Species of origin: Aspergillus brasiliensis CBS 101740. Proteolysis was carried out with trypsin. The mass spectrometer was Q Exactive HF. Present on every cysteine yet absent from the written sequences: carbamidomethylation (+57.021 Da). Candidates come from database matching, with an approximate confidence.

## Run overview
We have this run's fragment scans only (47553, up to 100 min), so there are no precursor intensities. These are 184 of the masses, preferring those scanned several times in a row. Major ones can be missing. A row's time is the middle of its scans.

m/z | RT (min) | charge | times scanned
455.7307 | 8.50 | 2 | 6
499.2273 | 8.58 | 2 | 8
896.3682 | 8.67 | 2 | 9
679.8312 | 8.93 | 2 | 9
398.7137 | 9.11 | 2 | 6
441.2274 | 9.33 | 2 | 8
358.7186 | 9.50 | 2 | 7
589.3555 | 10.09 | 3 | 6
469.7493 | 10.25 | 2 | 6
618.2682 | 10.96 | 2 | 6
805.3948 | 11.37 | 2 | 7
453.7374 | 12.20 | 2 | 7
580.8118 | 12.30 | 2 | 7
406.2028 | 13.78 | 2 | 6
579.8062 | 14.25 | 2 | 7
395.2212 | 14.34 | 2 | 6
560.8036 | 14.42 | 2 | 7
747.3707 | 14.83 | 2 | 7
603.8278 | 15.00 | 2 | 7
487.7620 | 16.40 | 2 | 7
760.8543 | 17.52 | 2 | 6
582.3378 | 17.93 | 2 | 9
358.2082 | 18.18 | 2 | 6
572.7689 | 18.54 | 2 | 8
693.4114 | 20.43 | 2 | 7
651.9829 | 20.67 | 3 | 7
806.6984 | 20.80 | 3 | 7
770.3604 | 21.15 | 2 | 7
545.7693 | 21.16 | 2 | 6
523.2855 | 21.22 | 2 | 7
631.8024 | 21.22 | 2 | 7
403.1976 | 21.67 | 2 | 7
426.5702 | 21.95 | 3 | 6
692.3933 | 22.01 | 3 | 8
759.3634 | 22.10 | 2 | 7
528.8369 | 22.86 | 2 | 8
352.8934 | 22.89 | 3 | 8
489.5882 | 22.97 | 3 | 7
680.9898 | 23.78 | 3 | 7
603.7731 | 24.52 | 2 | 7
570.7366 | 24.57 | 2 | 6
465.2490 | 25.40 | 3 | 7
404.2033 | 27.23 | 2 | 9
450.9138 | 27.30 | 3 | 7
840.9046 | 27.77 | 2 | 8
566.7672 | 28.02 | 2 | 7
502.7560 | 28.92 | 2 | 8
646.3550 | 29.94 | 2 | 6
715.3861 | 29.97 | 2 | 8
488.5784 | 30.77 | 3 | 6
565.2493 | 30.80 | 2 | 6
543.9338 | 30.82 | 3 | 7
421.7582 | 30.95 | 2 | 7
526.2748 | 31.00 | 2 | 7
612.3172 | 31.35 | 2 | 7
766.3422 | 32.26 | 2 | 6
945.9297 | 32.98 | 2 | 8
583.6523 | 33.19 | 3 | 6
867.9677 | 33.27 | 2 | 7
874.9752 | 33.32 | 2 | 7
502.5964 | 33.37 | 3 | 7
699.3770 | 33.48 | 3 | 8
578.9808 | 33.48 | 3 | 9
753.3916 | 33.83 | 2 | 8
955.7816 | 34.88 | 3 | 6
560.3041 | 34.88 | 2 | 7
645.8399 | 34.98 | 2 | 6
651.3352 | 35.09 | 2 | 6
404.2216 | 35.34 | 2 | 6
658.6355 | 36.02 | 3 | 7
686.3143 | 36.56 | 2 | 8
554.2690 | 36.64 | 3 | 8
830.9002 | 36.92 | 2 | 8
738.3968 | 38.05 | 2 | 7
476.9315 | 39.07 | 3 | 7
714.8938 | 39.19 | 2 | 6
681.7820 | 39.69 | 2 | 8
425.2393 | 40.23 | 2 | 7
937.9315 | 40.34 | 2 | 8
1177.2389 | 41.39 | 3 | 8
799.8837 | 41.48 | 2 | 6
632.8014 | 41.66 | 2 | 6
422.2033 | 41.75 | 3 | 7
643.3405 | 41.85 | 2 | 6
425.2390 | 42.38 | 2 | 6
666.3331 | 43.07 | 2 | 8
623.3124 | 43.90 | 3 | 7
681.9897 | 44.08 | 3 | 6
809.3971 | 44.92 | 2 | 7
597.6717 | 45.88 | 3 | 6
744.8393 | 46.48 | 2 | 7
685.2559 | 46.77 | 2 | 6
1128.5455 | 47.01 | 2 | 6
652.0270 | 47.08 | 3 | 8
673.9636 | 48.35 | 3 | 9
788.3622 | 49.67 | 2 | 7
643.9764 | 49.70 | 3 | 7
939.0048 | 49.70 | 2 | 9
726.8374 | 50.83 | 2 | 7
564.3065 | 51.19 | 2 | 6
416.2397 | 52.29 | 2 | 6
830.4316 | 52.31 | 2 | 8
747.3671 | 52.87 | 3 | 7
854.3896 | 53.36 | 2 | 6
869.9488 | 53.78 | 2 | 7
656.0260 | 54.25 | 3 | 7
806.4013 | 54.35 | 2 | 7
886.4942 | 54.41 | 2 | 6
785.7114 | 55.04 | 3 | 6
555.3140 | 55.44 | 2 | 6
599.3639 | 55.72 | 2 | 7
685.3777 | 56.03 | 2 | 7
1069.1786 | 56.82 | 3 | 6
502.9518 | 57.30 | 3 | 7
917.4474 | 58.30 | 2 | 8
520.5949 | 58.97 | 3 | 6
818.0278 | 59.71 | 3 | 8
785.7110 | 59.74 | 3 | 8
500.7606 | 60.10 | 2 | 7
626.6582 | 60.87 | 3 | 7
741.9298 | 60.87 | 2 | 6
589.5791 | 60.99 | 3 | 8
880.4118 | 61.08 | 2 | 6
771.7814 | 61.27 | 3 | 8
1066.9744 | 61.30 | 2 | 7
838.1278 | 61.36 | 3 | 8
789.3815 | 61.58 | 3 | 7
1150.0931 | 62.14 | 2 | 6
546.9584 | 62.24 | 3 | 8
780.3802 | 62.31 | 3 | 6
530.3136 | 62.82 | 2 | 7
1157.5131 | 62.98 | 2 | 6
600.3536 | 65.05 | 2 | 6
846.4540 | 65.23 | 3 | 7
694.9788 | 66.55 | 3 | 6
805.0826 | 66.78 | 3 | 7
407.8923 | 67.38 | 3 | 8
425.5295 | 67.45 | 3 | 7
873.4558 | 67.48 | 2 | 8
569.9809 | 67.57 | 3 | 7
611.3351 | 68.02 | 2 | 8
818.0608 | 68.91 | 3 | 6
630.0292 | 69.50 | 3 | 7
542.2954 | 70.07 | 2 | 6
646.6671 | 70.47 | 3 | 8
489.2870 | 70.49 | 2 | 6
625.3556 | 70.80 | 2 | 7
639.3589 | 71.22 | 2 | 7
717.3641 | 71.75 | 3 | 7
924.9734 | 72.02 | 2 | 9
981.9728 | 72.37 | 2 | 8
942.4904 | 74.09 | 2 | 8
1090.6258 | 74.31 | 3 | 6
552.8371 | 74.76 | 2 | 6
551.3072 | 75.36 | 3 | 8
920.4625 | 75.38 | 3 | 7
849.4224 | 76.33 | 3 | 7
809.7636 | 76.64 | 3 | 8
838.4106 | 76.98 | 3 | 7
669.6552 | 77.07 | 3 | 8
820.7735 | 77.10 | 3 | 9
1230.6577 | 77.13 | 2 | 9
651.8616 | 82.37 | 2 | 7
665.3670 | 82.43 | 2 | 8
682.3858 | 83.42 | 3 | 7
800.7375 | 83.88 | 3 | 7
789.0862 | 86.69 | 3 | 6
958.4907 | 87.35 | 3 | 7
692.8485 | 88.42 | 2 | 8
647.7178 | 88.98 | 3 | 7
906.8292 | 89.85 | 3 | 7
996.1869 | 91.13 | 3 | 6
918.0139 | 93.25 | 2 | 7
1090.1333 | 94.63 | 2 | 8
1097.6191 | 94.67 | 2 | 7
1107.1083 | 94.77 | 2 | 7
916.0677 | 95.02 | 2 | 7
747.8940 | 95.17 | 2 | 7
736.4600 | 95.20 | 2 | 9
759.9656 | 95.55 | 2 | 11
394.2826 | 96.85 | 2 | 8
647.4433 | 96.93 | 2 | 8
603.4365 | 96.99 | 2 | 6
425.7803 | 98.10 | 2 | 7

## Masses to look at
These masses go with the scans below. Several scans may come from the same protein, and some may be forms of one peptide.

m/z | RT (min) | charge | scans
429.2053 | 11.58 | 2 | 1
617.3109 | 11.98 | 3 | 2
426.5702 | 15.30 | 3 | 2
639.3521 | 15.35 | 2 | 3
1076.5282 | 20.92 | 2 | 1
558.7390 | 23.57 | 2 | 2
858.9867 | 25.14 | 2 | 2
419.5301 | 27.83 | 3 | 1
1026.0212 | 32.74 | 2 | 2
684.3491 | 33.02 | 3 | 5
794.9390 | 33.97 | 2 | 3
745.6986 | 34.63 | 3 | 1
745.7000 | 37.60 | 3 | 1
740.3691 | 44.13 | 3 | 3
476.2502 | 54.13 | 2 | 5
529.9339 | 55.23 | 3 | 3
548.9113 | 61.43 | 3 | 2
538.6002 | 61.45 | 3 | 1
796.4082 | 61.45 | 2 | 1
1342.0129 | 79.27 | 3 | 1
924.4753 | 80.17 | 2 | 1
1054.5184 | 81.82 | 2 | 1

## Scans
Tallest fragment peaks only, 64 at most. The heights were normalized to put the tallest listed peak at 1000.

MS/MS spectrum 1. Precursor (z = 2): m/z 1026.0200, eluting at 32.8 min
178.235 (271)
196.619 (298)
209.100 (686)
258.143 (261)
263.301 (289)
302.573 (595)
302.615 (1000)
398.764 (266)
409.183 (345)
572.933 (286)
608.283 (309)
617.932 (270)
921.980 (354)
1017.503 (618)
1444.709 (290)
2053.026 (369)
Fragment matches: 209.10: b2 | 258.14: y2-NH3 | 409.18: b4 | 608.28: b7 | 921.98: y16^2 | 1017.50: precursor-NH3^2
Sequence: HAAEGAAKEQEWNQLLQK (weak, 60%)
From: Transketolase (ASPBRDRAFT_194499, A0A1L9UPI5), if the peptide is right

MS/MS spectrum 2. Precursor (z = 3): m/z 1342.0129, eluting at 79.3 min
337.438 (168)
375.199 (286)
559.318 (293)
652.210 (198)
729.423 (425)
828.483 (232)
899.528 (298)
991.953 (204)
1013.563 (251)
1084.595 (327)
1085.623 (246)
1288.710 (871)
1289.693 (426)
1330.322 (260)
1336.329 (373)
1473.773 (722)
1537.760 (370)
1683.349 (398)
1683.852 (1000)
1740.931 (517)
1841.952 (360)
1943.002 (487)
Fragment matches: 375.20: y3 | 559.32: y5 | 729.42: y7 | 828.48: y8 | 899.53: y9 | 1013.56: y10 | 1084.60: y11 | 1288.71: y13 | 1473.77: y15 | 1537.76: y31^2 | 1683.35: y34^2 | 1683.85: y34^2 iso1 | 1740.93: y18 | 1841.95: y19 | 1943.00: y20
Sequence: QLDSITPGHPEAHDTPGVEVTTGPLGQGFANAVGLAIAER at M+1 (strong, 85%)
From: Transketolase (ASPBRDRAFT_194499, A0A1L9UPI5)

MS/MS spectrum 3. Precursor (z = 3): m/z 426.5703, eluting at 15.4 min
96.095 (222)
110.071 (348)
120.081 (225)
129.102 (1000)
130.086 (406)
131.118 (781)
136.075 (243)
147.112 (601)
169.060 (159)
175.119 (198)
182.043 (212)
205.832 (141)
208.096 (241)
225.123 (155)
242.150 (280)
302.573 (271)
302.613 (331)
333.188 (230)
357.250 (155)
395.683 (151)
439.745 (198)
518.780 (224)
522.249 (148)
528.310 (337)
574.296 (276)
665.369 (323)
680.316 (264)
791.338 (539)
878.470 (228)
Fragment matches: 110.07: imm H | 129.10: y1-H2O | 130.09: y1-NH3 | 147.11: y1 | 225.12: b2-NH3 | 242.15: b2 | 333.19: y6^2 | 357.25: y3 | 439.75: y9^2 | 518.78: y11^2 | 528.31: y5 | 574.30: y12-NH3^2 | 665.37: y6 | 878.47: y9
Sequence: LQGTGGVHGNPLK (very strong, 99%)
From: Transketolase (ASPBRDRAFT_194499, A0A1L9UPI5)

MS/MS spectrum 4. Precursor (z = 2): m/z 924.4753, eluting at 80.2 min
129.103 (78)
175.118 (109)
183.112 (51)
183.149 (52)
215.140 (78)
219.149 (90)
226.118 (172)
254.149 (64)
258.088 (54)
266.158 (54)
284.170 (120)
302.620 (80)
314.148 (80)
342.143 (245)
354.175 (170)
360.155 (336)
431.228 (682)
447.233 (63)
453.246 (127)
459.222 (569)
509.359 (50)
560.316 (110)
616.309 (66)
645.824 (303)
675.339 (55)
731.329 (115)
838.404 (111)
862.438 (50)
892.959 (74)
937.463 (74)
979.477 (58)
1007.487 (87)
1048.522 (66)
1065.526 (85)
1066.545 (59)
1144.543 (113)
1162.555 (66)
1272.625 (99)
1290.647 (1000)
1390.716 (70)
Fragment matches: 129.10: y1-H2O | 226.12: int PQ | 266.16: y2-H2O | 284.17: y2 | 342.14: b3-H2O | 354.18: int PQQ | 360.16: b3 | 431.23: a4 | 447.23: y3 | 453.25: int VPQQ | 459.22: b4 | 560.32: y4 | 616.31: int PQQVY | 645.82: y10^2 | 675.34: y5 | 731.33: int PQQVYD | 838.40: y6 | 937.46: y7 | 1065.53: y8 | 1272.63: y10-H2O | 1290.65: y10
Sequence: (-17.03)-QTFVVPQQVYDLYHK (strong, 90%)
From: Transketolase (ASPBRDRAFT_194499, A0A1L9UPI5)

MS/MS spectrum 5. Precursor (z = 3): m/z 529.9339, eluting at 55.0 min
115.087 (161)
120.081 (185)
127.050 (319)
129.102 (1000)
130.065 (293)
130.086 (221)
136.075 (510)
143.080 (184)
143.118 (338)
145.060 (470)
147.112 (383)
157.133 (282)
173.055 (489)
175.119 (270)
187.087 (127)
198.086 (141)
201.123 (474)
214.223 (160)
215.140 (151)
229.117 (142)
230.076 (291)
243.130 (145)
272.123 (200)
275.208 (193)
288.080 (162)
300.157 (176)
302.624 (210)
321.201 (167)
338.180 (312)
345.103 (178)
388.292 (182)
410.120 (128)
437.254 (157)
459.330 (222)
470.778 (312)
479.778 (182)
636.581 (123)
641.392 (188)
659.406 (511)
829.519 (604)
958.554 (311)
Fragment matches: 115.09: int AA-CO | 129.10: y1-H2O | 130.09: y1-NH3 | 143.08: int AA | 145.06: a2 | 147.11: y1 | 173.06: b2 | 201.12: int DL-CO | 229.12: int DL | 230.08: int DN | 272.12: int EAA | 275.21: y2 | 288.08: b3 | 300.16: int LEG | 321.20: y6-H2O^2 | 345.10: int DND | 388.29: y3 | 459.33: y4 | 470.78: y9-H2O^2 | 479.78: y9^2 | 641.39: y6-H2O | 659.41: y6 | 829.52: y8 | 958.55: y9
Sequence: DGDNDLEGIEAAIKK (very strong, 99%)
From: Transketolase (ASPBRDRAFT_194499, A0A1L9UPI5)

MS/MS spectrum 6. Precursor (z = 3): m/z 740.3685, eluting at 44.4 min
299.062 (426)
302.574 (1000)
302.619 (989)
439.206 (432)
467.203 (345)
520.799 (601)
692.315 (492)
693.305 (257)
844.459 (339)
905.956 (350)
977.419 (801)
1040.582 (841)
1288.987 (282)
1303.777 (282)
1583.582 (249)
Fragment matches: 439.21: a5 | 467.20: b5 | 520.80: y9^2 | 692.32: b8 | 844.46: y7 | 977.42: b11 | 1040.58: y9
Sequence: ANSGHPGAPMGMAPVSHVLFNK (weak, 60%)
From: Transketolase (ASPBRDRAFT_194499, A0A1L9UPI5), if the peptide is right

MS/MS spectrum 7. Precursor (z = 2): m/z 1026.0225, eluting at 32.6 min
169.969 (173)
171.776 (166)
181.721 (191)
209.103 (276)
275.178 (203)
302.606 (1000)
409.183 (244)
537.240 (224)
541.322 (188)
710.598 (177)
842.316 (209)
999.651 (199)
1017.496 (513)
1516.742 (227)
Fragment matches: 209.10: b2 | 409.18: b4 | 537.24: b6 | 1017.50: precursor-NH3^2
Sequence: HAAEGAAKEQEWNQLLQK (weak, 60%)
From: Transketolase (ASPBRDRAFT_194499, A0A1L9UPI5), if the peptide is right

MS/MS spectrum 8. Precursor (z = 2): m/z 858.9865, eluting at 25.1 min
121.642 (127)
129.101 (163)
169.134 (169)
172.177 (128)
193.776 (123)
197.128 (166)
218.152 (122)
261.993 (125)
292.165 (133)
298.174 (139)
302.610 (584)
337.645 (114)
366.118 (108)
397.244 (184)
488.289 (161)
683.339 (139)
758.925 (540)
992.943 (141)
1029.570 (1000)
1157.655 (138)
Fragment matches: 129.10: y1-H2O | 169.13: int PV-CO | 197.13: int PV | 292.17: int YK | 298.17: b3 | 397.24: b4 | 488.29: int PVYK | 758.93: y14^2 | 1029.57: y10 | 1157.66: y11
Sequence: SLPVYKPTDAAVATRK (strong, 90%)
From: Transketolase (ASPBRDRAFT_194499, A0A1L9UPI5)

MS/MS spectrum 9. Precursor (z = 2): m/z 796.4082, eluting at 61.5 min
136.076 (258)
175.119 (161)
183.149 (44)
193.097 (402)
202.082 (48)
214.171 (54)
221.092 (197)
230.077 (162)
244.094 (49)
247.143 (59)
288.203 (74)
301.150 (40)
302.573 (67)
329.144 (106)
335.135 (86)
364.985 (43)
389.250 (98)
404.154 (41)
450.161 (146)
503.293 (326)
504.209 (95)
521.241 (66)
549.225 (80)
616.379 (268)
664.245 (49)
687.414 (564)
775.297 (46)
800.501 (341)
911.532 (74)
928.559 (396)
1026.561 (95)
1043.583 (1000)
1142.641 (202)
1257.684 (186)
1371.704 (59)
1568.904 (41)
Fragment matches: 136.08: imm Y | 175.12: y1 | 193.10: a2 | 202.08: int ND-CO | 221.09: b2 | 230.08: int ND | 244.09: int DQ | 288.20: y2 | 329.14: int NDV | 335.14: b3 | 389.25: y3 | 450.16: b4 | 503.29: y4 | 549.23: b5 | 616.38: y5 | 687.41: y6 | 800.50: y7 | 911.53: y8-NH3 | 928.56: y8 | 1026.56: y9-NH3 | 1043.58: y9 | 1142.64: y10 | 1257.68: y11
Sequence: GYNDVDQLAINTIR (very strong, 99%)
From: Transketolase (ASPBRDRAFT_194499, A0A1L9UPI5)

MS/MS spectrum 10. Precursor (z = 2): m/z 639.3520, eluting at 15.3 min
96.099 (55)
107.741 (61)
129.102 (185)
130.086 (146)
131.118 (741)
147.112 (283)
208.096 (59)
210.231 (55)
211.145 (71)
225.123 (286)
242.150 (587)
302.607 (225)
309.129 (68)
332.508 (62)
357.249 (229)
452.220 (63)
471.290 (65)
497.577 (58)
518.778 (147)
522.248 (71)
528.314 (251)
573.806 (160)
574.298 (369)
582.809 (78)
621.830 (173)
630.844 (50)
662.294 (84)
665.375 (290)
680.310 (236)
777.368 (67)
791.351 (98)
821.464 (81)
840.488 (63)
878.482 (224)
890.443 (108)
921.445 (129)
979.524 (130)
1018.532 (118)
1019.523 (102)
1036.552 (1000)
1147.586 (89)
Same neutral mass as scan 3, at another charge and at about the same time. Recurring here: scan 3's b2, y1, y3, y5, y6, y9 and y11^2.
Fragment matches: 129.10: y1-H2O | 130.09: y1-NH3 | 147.11: y1 | 211.15: int PL | 225.12: b2-NH3 | 242.15: b2 | 309.13: int HGN | 357.25: y3 | 452.22: b10-H2O^2 | 471.29: y4 | 518.78: y11^2 | 528.31: y5 | 573.81: y12-H2O^2 | 574.30: y12-NH3^2 | 582.81: y12^2 | 630.84: precursor-NH3^2 | 665.38: y6 | 821.46: y8 | 878.48: y9 | 921.45: b10 | 979.52: y10 | 1018.53: y11-H2O | 1019.52: y11-NH3 | 1036.55: y11 | 1147.59: y12-NH3
Sequence: LQGTGGVHGNPLK (very strong, 99%)
From: Transketolase (ASPBRDRAFT_194499, A0A1L9UPI5)

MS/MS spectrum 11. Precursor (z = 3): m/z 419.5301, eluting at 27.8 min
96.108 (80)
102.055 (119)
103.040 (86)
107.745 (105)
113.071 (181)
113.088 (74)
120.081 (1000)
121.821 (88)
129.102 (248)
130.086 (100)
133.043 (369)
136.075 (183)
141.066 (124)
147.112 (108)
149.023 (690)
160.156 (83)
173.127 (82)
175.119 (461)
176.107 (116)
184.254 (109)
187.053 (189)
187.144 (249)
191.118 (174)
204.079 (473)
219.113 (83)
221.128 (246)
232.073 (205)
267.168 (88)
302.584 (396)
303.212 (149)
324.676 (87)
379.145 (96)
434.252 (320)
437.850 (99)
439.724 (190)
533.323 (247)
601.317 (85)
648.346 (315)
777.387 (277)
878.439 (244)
Fragment matches: 102.06: imm E | 120.08: imm F | 133.04: a1 | 175.12: y1 | 191.12: int AF-CO | 204.08: a2 | 219.11: int AF | 232.07: b2 | 267.17: y4^2 | 303.21: y2 | 324.68: y5^2 | 379.15: b3 | 434.25: y3 | 439.72: y7^2 | 533.32: y4 | 648.35: y5 | 777.39: y6 | 878.44: y7
Sequence: CAFTEDVMKR (very strong, 99%)
From: Transketolase (ASPBRDRAFT_194499, A0A1L9UPI5)

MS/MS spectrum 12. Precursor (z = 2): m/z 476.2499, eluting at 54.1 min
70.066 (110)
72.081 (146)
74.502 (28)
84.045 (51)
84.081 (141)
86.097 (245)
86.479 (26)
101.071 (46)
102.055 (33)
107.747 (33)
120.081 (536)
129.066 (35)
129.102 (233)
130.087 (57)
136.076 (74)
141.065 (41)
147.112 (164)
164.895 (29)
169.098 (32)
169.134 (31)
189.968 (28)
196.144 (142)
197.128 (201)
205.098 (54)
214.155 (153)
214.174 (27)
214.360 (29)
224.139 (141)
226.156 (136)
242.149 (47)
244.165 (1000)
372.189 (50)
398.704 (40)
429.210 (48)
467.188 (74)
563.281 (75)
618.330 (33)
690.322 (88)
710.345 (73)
Fragment matches: 70.07: imm P | 84.05: imm Q-NH3 | 84.08: imm K-NH3 | 86.10: imm L/I | 101.07: a1 | 120.08: imm F | 129.10: y1-H2O | 130.09: y1-NH3 | 147.11: y1 | 205.10: int FG | 214.16: a2 | 224.14: b2-H2O | 226.16: y2-H2O | 242.15: b2 | 244.17: y2 | 372.19: b3-NH3 | 429.21: b4-NH3 | 467.19: int FGFD | 563.28: y5 | 690.32: b6-H2O | 710.35: y6
Sequence: QLFGFDPK (very strong, 99%)
From: Transketolase (ASPBRDRAFT_194499, A0A1L9UPI5)

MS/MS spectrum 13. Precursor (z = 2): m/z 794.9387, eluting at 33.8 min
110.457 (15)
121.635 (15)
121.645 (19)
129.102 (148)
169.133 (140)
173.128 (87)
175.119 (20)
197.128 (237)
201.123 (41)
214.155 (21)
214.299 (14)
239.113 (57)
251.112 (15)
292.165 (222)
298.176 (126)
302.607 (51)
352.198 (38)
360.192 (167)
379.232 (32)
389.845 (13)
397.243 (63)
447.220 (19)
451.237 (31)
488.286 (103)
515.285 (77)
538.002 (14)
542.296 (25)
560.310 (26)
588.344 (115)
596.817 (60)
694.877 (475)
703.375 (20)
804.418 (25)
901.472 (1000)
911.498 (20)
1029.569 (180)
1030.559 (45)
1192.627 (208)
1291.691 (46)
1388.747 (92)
Compared with scan 8, this peptide measures about 128.10 Da lighter. Shared peaks include that scan's b3 and b4. Shifted by that mass, divided by the ion's charge: scan 8's y10 to 901.47 (y9 here), y11 to 1029.57 (y10 here), y14^2 to 694.88 (y13^2 here).
Fragment matches: 169.13: int PV-CO | 173.13: a2 | 175.12: y1 | 197.13: int PV | 201.12: b2 | 292.17: int YK | 298.18: b3 | 360.19: int PVY | 379.23: b4-H2O | 397.24: b4 | 451.24: y9^2 | 488.29: int PVYK | 515.29: y10^2 | 542.30: b5-H2O | 560.31: b5 | 588.34: y6 | 596.82: y11^2 | 694.88: y13^2 | 703.38: y7 | 804.42: y8 | 901.47: y9 | 1029.57: y10 | 1192.63: y11 | 1291.69: y12 | 1388.75: y13
Sequence: SLPVYKPTDAAVATR (very strong, 99%)
From: Transketolase (ASPBRDRAFT_194499, A0A1L9UPI5)

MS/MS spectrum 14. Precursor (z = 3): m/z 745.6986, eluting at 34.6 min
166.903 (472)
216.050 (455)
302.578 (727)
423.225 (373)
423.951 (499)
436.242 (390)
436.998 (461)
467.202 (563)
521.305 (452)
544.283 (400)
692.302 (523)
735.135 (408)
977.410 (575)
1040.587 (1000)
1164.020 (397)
Fragment matches: 467.20: b5 | 521.31: y4 | 692.30: b8 | 977.41: b11 | 1040.59: y9
Sequence: ANSGHPGAPMGM(+15.99)APVSHVLFNK (weak, 40%); else ANSGHPGAPM(+15.99)GMAPVSHVLFNK (very weak, 20%)
Localization is not certain.
From: Transketolase (ASPBRDRAFT_194499, A0A1L9UPI5), if the peptide is right

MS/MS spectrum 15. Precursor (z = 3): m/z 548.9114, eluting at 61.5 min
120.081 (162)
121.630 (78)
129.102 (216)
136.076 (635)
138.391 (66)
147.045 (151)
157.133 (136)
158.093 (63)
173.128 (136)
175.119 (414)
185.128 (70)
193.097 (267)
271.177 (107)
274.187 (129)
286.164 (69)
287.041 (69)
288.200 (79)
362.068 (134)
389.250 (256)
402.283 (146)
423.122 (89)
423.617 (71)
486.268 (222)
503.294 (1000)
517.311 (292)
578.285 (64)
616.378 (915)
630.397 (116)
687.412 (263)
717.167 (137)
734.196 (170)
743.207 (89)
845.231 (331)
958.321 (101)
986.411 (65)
Against scan 9, the neutral mass is about 52.91 Da heavier. The peaks in common include scan 9's y1, y2, y3, y4, y5 and y6.
Fragment matches: 136.08: imm Y | 157.13: int LA-CO | 158.09: y1-NH3 | 175.12: y1 | 185.13: int LA | 193.10: a2 | 271.18: y2-NH3 | 288.20: y2 | 389.25: y3 | 486.27: y4-NH3 | 503.29: y4 | 616.38: y5 | 687.41: y6 | 717.17: b6 | 845.23: b7 | 958.32: b8
Sequence: GYNDVDQLAINTIR with an iron(III) ion in place of three protons (+52.911 Da); the site is not settled (strong, 90%)
From: Transketolase (ASPBRDRAFT_194499, A0A1L9UPI5)

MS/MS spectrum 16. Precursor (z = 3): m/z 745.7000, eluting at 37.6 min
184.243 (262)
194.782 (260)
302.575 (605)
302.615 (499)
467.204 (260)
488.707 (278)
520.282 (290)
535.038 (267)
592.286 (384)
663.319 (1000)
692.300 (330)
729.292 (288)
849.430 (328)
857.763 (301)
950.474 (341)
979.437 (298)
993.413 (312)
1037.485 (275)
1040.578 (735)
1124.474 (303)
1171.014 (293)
Fragment matches: 467.20: b5 | 488.71: b11-NH3^2 | 520.28: int PVSHV | 692.30: b8 | 979.44: b20-NH3^2 | 993.41: b11 | 1040.58: y9 | 1124.47: b12
Sequence: ANSGHPGAPM(+15.99)GMAPVSHVLFNK (weak, 45%); else ANSGHPGAPMGM(+15.99)APVSHVLFNK (very weak, 15%)
Localization is not certain.
From: Transketolase (ASPBRDRAFT_194499, A0A1L9UPI5), if the peptide is right

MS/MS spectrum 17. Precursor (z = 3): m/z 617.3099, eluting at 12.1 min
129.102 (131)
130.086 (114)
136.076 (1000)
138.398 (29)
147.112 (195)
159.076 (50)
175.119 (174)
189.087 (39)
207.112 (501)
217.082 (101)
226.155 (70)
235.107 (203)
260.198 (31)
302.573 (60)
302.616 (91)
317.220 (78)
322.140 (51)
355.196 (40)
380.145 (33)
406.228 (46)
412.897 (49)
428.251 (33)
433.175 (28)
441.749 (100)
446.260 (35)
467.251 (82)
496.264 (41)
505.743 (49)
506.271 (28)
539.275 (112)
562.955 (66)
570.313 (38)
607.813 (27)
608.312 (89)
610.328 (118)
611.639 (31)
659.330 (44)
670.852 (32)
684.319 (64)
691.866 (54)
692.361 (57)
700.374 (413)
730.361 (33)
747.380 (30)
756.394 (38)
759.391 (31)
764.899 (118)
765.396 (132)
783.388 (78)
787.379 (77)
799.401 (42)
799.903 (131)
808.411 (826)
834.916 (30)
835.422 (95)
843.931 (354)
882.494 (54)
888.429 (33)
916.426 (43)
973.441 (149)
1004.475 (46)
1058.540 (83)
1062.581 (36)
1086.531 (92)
Fragment matches: 136.08: imm Y | 159.08: int AS | 175.12: y1 | 189.09: int SE-CO | 207.11: a2 | 217.08: int SE | 226.16: int PK | 235.11: b2 | 322.14: b3 | 355.20: int PKE | 380.15: int SEY | 433.18: b4-H2O | 441.75: y7^2 | 506.27: y8^2 | 539.28: y13^3 | 562.96: y14^3 | 570.31: y9^2 | 610.33: y10-NH3^2 | 611.64: precursor-NH3^3 | 691.87: y11-NH3^2 | 700.37: y11^2 | 756.39: y12-NH3^2 | 764.90: y12^2 | 765.40: y12^2 iso1 | 799.40: y13-H2O^2 | 799.90: y13-NH3^2 | 808.41: y13^2 | 834.92: y14-H2O^2 | 835.42: y14-NH3^2 | 843.93: y14^2 | 882.49: y7
Sequence: YASEYPKEHAELTRR (very strong, 99%)
From: Transketolase (ASPBRDRAFT_194499, A0A1L9UPI5)
Likely also present: RAGPNYQEGLK (2+, m/z 616.82): 147.11: y1 | 260.20: y2 | 317.22: y3 | 446.26: y4 | 496.26: b5 | 659.33: b6 | 787.38: b7 | 916.43: b8 | 1086.53: b10

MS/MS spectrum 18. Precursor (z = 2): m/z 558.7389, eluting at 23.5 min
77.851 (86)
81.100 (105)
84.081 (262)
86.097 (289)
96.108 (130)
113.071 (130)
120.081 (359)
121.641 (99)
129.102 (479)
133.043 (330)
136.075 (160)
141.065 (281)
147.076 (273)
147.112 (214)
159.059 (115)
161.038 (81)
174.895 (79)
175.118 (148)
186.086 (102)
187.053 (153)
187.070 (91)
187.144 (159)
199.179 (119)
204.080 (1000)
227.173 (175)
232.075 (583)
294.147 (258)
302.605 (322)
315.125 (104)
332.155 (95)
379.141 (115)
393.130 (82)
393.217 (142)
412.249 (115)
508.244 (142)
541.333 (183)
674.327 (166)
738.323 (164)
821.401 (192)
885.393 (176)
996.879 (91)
Relative to scan 11, the neutral mass is about 140.11 Da lighter. The peaks in common include that scan's b2 and b3. Shifted by that mass: that scan's y3 to 294.15 (y2 here), y4 to 393.22 (y3 here), y5 to 508.24 (y4 here), y7 to 738.32 (y6 here).
Fragment matches: 84.08: imm K-NH3 | 120.08: imm F | 129.10: y1-H2O | 133.04: a1 | 147.11: y1 | 204.08: a2 | 232.08: b2 | 294.15: y2 | 379.14: b3 | 393.22: y3 | 508.24: y4 | 674.33: y6-CH4SO | 738.32: y6 | 821.40: y7-CH4SO | 885.39: y7
Sequence: CAFTEDVM(+15.99)K (very strong, 99%)
From: Transketolase (ASPBRDRAFT_194499, A0A1L9UPI5)

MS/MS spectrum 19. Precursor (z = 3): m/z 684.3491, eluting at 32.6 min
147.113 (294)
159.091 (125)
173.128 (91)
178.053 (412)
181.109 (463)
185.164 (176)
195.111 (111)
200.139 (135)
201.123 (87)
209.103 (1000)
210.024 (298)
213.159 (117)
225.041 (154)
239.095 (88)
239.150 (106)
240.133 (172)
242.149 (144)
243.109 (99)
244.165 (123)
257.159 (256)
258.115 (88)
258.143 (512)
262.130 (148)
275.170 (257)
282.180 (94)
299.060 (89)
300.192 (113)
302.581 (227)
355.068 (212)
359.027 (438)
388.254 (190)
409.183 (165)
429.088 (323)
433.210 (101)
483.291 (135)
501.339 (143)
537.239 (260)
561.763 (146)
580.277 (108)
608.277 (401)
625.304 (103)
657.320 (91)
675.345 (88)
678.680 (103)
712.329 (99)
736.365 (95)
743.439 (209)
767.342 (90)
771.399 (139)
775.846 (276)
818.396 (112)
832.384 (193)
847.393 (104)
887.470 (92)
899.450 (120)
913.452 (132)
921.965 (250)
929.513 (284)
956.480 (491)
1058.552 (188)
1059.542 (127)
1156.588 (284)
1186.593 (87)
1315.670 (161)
Fragment matches: 147.11: y1 | 159.09: imm W | 181.11: a2 | 200.14: int AK | 209.10: b2 | 242.15: int QL | 243.11: int NQ | 257.16: y2-H2O | 258.14: y2-NH3 | 262.13: b3-H2O | 275.17: y2 | 388.25: y3 | 409.18: b4 | 433.21: b9^2 | 501.34: y4 | 537.24: b6 | 561.76: b11^2 | 580.28: a7 | 608.28: b7 | 678.68: precursor-NH3^3 | 736.37: b8 | 743.44: y6 | 767.34: b14-NH3^2 | 775.85: b14^2 | 832.38: b15^2 | 847.39: b9-H2O | 913.45: y16-NH3^2 | 921.97: y16^2 | 929.51: y7 | 1058.55: y8 | 1315.67: y10
Sequence: HAAEGAAKEQEWNQLLQK (very strong, 99%)
From: Transketolase (ASPBRDRAFT_194499, A0A1L9UPI5)
Likely also present: VLSIGGASNSPAAPK (2+, m/z 684.88): 213.16: b2 | 244.17: y2 | 300.19: b3 | 483.29: y5 | 771.40: y8 | 899.45: y10 | 956.48: y11 | 1156.59: y13

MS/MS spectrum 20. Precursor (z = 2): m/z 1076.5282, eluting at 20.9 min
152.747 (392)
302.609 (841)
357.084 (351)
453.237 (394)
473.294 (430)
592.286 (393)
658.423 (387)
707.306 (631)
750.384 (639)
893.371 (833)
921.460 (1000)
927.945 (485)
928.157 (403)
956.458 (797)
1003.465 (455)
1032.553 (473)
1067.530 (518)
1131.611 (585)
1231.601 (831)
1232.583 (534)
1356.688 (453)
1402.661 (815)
Against scan 10, the neutral mass is about 874.35 Da heavier. The peaks in common include scan 10's b10. Shifted by that mass: that scan's y3 to 1231.60 (y11 here), y5 to 1402.66 (y13 here).
Fragment matches: 592.29: y5 | 707.31: y6 | 750.38: b8 | 893.37: y8 | 921.46: b10 | 1003.47: b20^2 | 1067.53: precursor-H2O^2 | 1131.61: b12 | 1231.60: y11 | 1402.66: y13
Sequence: LQGTGGVHGNPLKADDCEGVK (strong, 90%)
From: Transketolase (ASPBRDRAFT_194499, A0A1L9UPI5)

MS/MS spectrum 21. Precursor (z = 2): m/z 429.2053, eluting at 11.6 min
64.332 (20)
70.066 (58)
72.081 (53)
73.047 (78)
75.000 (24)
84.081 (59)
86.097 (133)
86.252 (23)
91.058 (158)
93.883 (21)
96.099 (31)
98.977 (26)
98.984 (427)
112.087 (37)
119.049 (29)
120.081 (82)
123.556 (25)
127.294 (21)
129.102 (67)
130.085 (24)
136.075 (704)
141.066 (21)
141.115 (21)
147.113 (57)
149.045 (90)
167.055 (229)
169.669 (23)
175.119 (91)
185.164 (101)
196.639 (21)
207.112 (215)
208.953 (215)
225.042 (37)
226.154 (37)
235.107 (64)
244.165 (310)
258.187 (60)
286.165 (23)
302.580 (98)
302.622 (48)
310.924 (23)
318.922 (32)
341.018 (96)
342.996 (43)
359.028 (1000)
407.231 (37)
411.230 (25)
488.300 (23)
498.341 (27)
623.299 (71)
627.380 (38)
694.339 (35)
Fragment matches: 70.07: imm P | 84.08: imm K-NH3 | 129.10: y1-H2O | 130.09: y1-NH3 | 136.08: imm Y | 147.11: y1 | 207.11: a2 | 226.15: y2-H2O | 235.11: b2 | 244.17: y2 | 407.23: y3 | 623.30: y5 | 694.34: y6
Sequence: YASEYPK (very strong, 98%)
From: Transketolase (ASPBRDRAFT_194499, A0A1L9UPI5)

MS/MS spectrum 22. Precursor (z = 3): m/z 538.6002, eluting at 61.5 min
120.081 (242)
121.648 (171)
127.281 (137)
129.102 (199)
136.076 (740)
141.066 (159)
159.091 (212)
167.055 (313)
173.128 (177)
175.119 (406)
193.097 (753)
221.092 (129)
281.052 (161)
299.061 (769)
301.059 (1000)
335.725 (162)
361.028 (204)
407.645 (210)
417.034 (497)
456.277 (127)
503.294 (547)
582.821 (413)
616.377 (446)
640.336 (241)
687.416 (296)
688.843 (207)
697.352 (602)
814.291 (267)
Relative to scan 9, this peptide measures about 21.98 Da heavier. Shared peaks include that scan's b2, y1, y4, y5 and y6.
Fragment matches: 136.08: imm Y | 175.12: y1 | 193.10: a2 | 221.09: b2 | 503.29: y4 | 582.82: y10^2 | 616.38: y5 | 640.34: y11^2 | 687.42: y6 | 688.84: y12-NH3^2 | 697.35: y12^2 | 814.29: b7
Sequence: GYNDVDQLAINTIR and a sodium ion in place of a proton (+21.982 Da), position not fixed by the fragments (strong, 90%)
From: Transketolase (ASPBRDRAFT_194499, A0A1L9UPI5)

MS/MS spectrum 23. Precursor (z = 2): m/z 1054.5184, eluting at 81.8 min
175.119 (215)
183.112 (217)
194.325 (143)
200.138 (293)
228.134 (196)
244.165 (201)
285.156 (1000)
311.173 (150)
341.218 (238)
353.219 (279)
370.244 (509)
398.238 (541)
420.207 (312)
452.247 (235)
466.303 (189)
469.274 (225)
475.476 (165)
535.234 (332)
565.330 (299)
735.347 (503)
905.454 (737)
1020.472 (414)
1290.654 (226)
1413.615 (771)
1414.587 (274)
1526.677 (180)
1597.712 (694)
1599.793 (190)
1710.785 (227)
Fragment matches: 200.14: int NL-CO | 228.13: int NL | 285.16: b3 | 341.22: int NLI | 370.24: a4 | 398.24: b4 | 420.21: y4 | 535.23: y5 | 565.33: b6-NH3 | 735.35: y7 | 905.45: y9 | 1020.47: y10 | 1526.68: y14 | 1597.71: y15 | 1710.79: y16
Sequence: LGNLIAIYDDN(+0.98)GISIDGDTK (very strong, 98%)
From: Transketolase (ASPBRDRAFT_194499, A0A1L9UPI5)

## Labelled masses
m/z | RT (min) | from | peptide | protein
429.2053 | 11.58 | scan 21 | YASEYPK | Transketolase (A0A1L9UPI5)
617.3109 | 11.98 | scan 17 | YASEYPKEHAELTRR | Transketolase (A0A1L9UPI5)
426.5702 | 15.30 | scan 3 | LQGTGGVHGNPLK | Transketolase (A0A1L9UPI5)
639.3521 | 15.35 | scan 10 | LQGTGGVHGNPLK | Transketolase (A0A1L9UPI5)
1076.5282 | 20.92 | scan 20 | LQGTGGVHGNPLKADDCEGVK | Transketolase (A0A1L9UPI5)
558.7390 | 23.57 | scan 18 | CAFTEDVM(+15.99)K | Transketolase (A0A1L9UPI5)
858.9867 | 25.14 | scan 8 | SLPVYKPTDAAVATRK | Transketolase (A0A1L9UPI5)
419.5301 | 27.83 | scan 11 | CAFTEDVMKR | Transketolase (A0A1L9UPI5)
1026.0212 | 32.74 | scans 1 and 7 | HAAEGAAKEQEWNQLLQK (uncertain) | Transketolase (A0A1L9UPI5), if the peptide is right
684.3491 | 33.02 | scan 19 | HAAEGAAKEQEWNQLLQK | Transketolase (A0A1L9UPI5)
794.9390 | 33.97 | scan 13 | SLPVYKPTDAAVATR | Transketolase (A0A1L9UPI5)
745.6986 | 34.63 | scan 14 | ANSGHPGAPMGM(+15.99)APVSHVLFNK (only a guess) | Transketolase (A0A1L9UPI5), if the peptide is right
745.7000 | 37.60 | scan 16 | ANSGHPGAPM(+15.99)GMAPVSHVLFNK (only a guess) | Transketolase (A0A1L9UPI5), if the peptide is right
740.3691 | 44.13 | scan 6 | ANSGHPGAPMGMAPVSHVLFNK (uncertain) | Transketolase (A0A1L9UPI5), if the peptide is right
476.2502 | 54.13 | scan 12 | QLFGFDPK | Transketolase (A0A1L9UPI5)
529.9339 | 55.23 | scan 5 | DGDNDLEGIEAAIKK | Transketolase (A0A1L9UPI5)
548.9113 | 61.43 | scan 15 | GYNDVDQLAINTIR + an iron(III) ion in place of three protons (+52.911 Da) (site open) | Transketolase (A0A1L9UPI5)
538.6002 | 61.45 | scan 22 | GYNDVDQLAINTIR and a sodium ion in place of a proton (+21.982 Da), position not fixed by the fragments | Transketolase (A0A1L9UPI5)
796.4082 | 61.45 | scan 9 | GYNDVDQLAINTIR | Transketolase (A0A1L9UPI5)
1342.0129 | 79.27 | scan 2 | QLDSITPGHPEAHDTPGVEVTTGPLGQGFANAVGLAIAER at M+1 | Transketolase (A0A1L9UPI5)
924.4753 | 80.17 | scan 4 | (-17.03)-QTFVVPQQVYDLYHK | Transketolase (A0A1L9UPI5)
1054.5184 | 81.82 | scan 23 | LGNLIAIYDDN(+0.98)GISIDGDTK | Transketolase (A0A1L9UPI5)

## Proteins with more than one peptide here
- Scans 2, 3, 4, 5, 8, 9, 10, 11, 12, 13, 15, 17, 18, 19, 20, 21, 22 and 23: 15 peptides of Transketolase (ASPBRDRAFT_194499, A0A1L9UPI5). These scans cover residues 2-15, 95-134, 178-207, 220-234, 257-333 and 345-360 of its 684 residues. Scans 1, 6, 7, 14 and 16 may belong here too.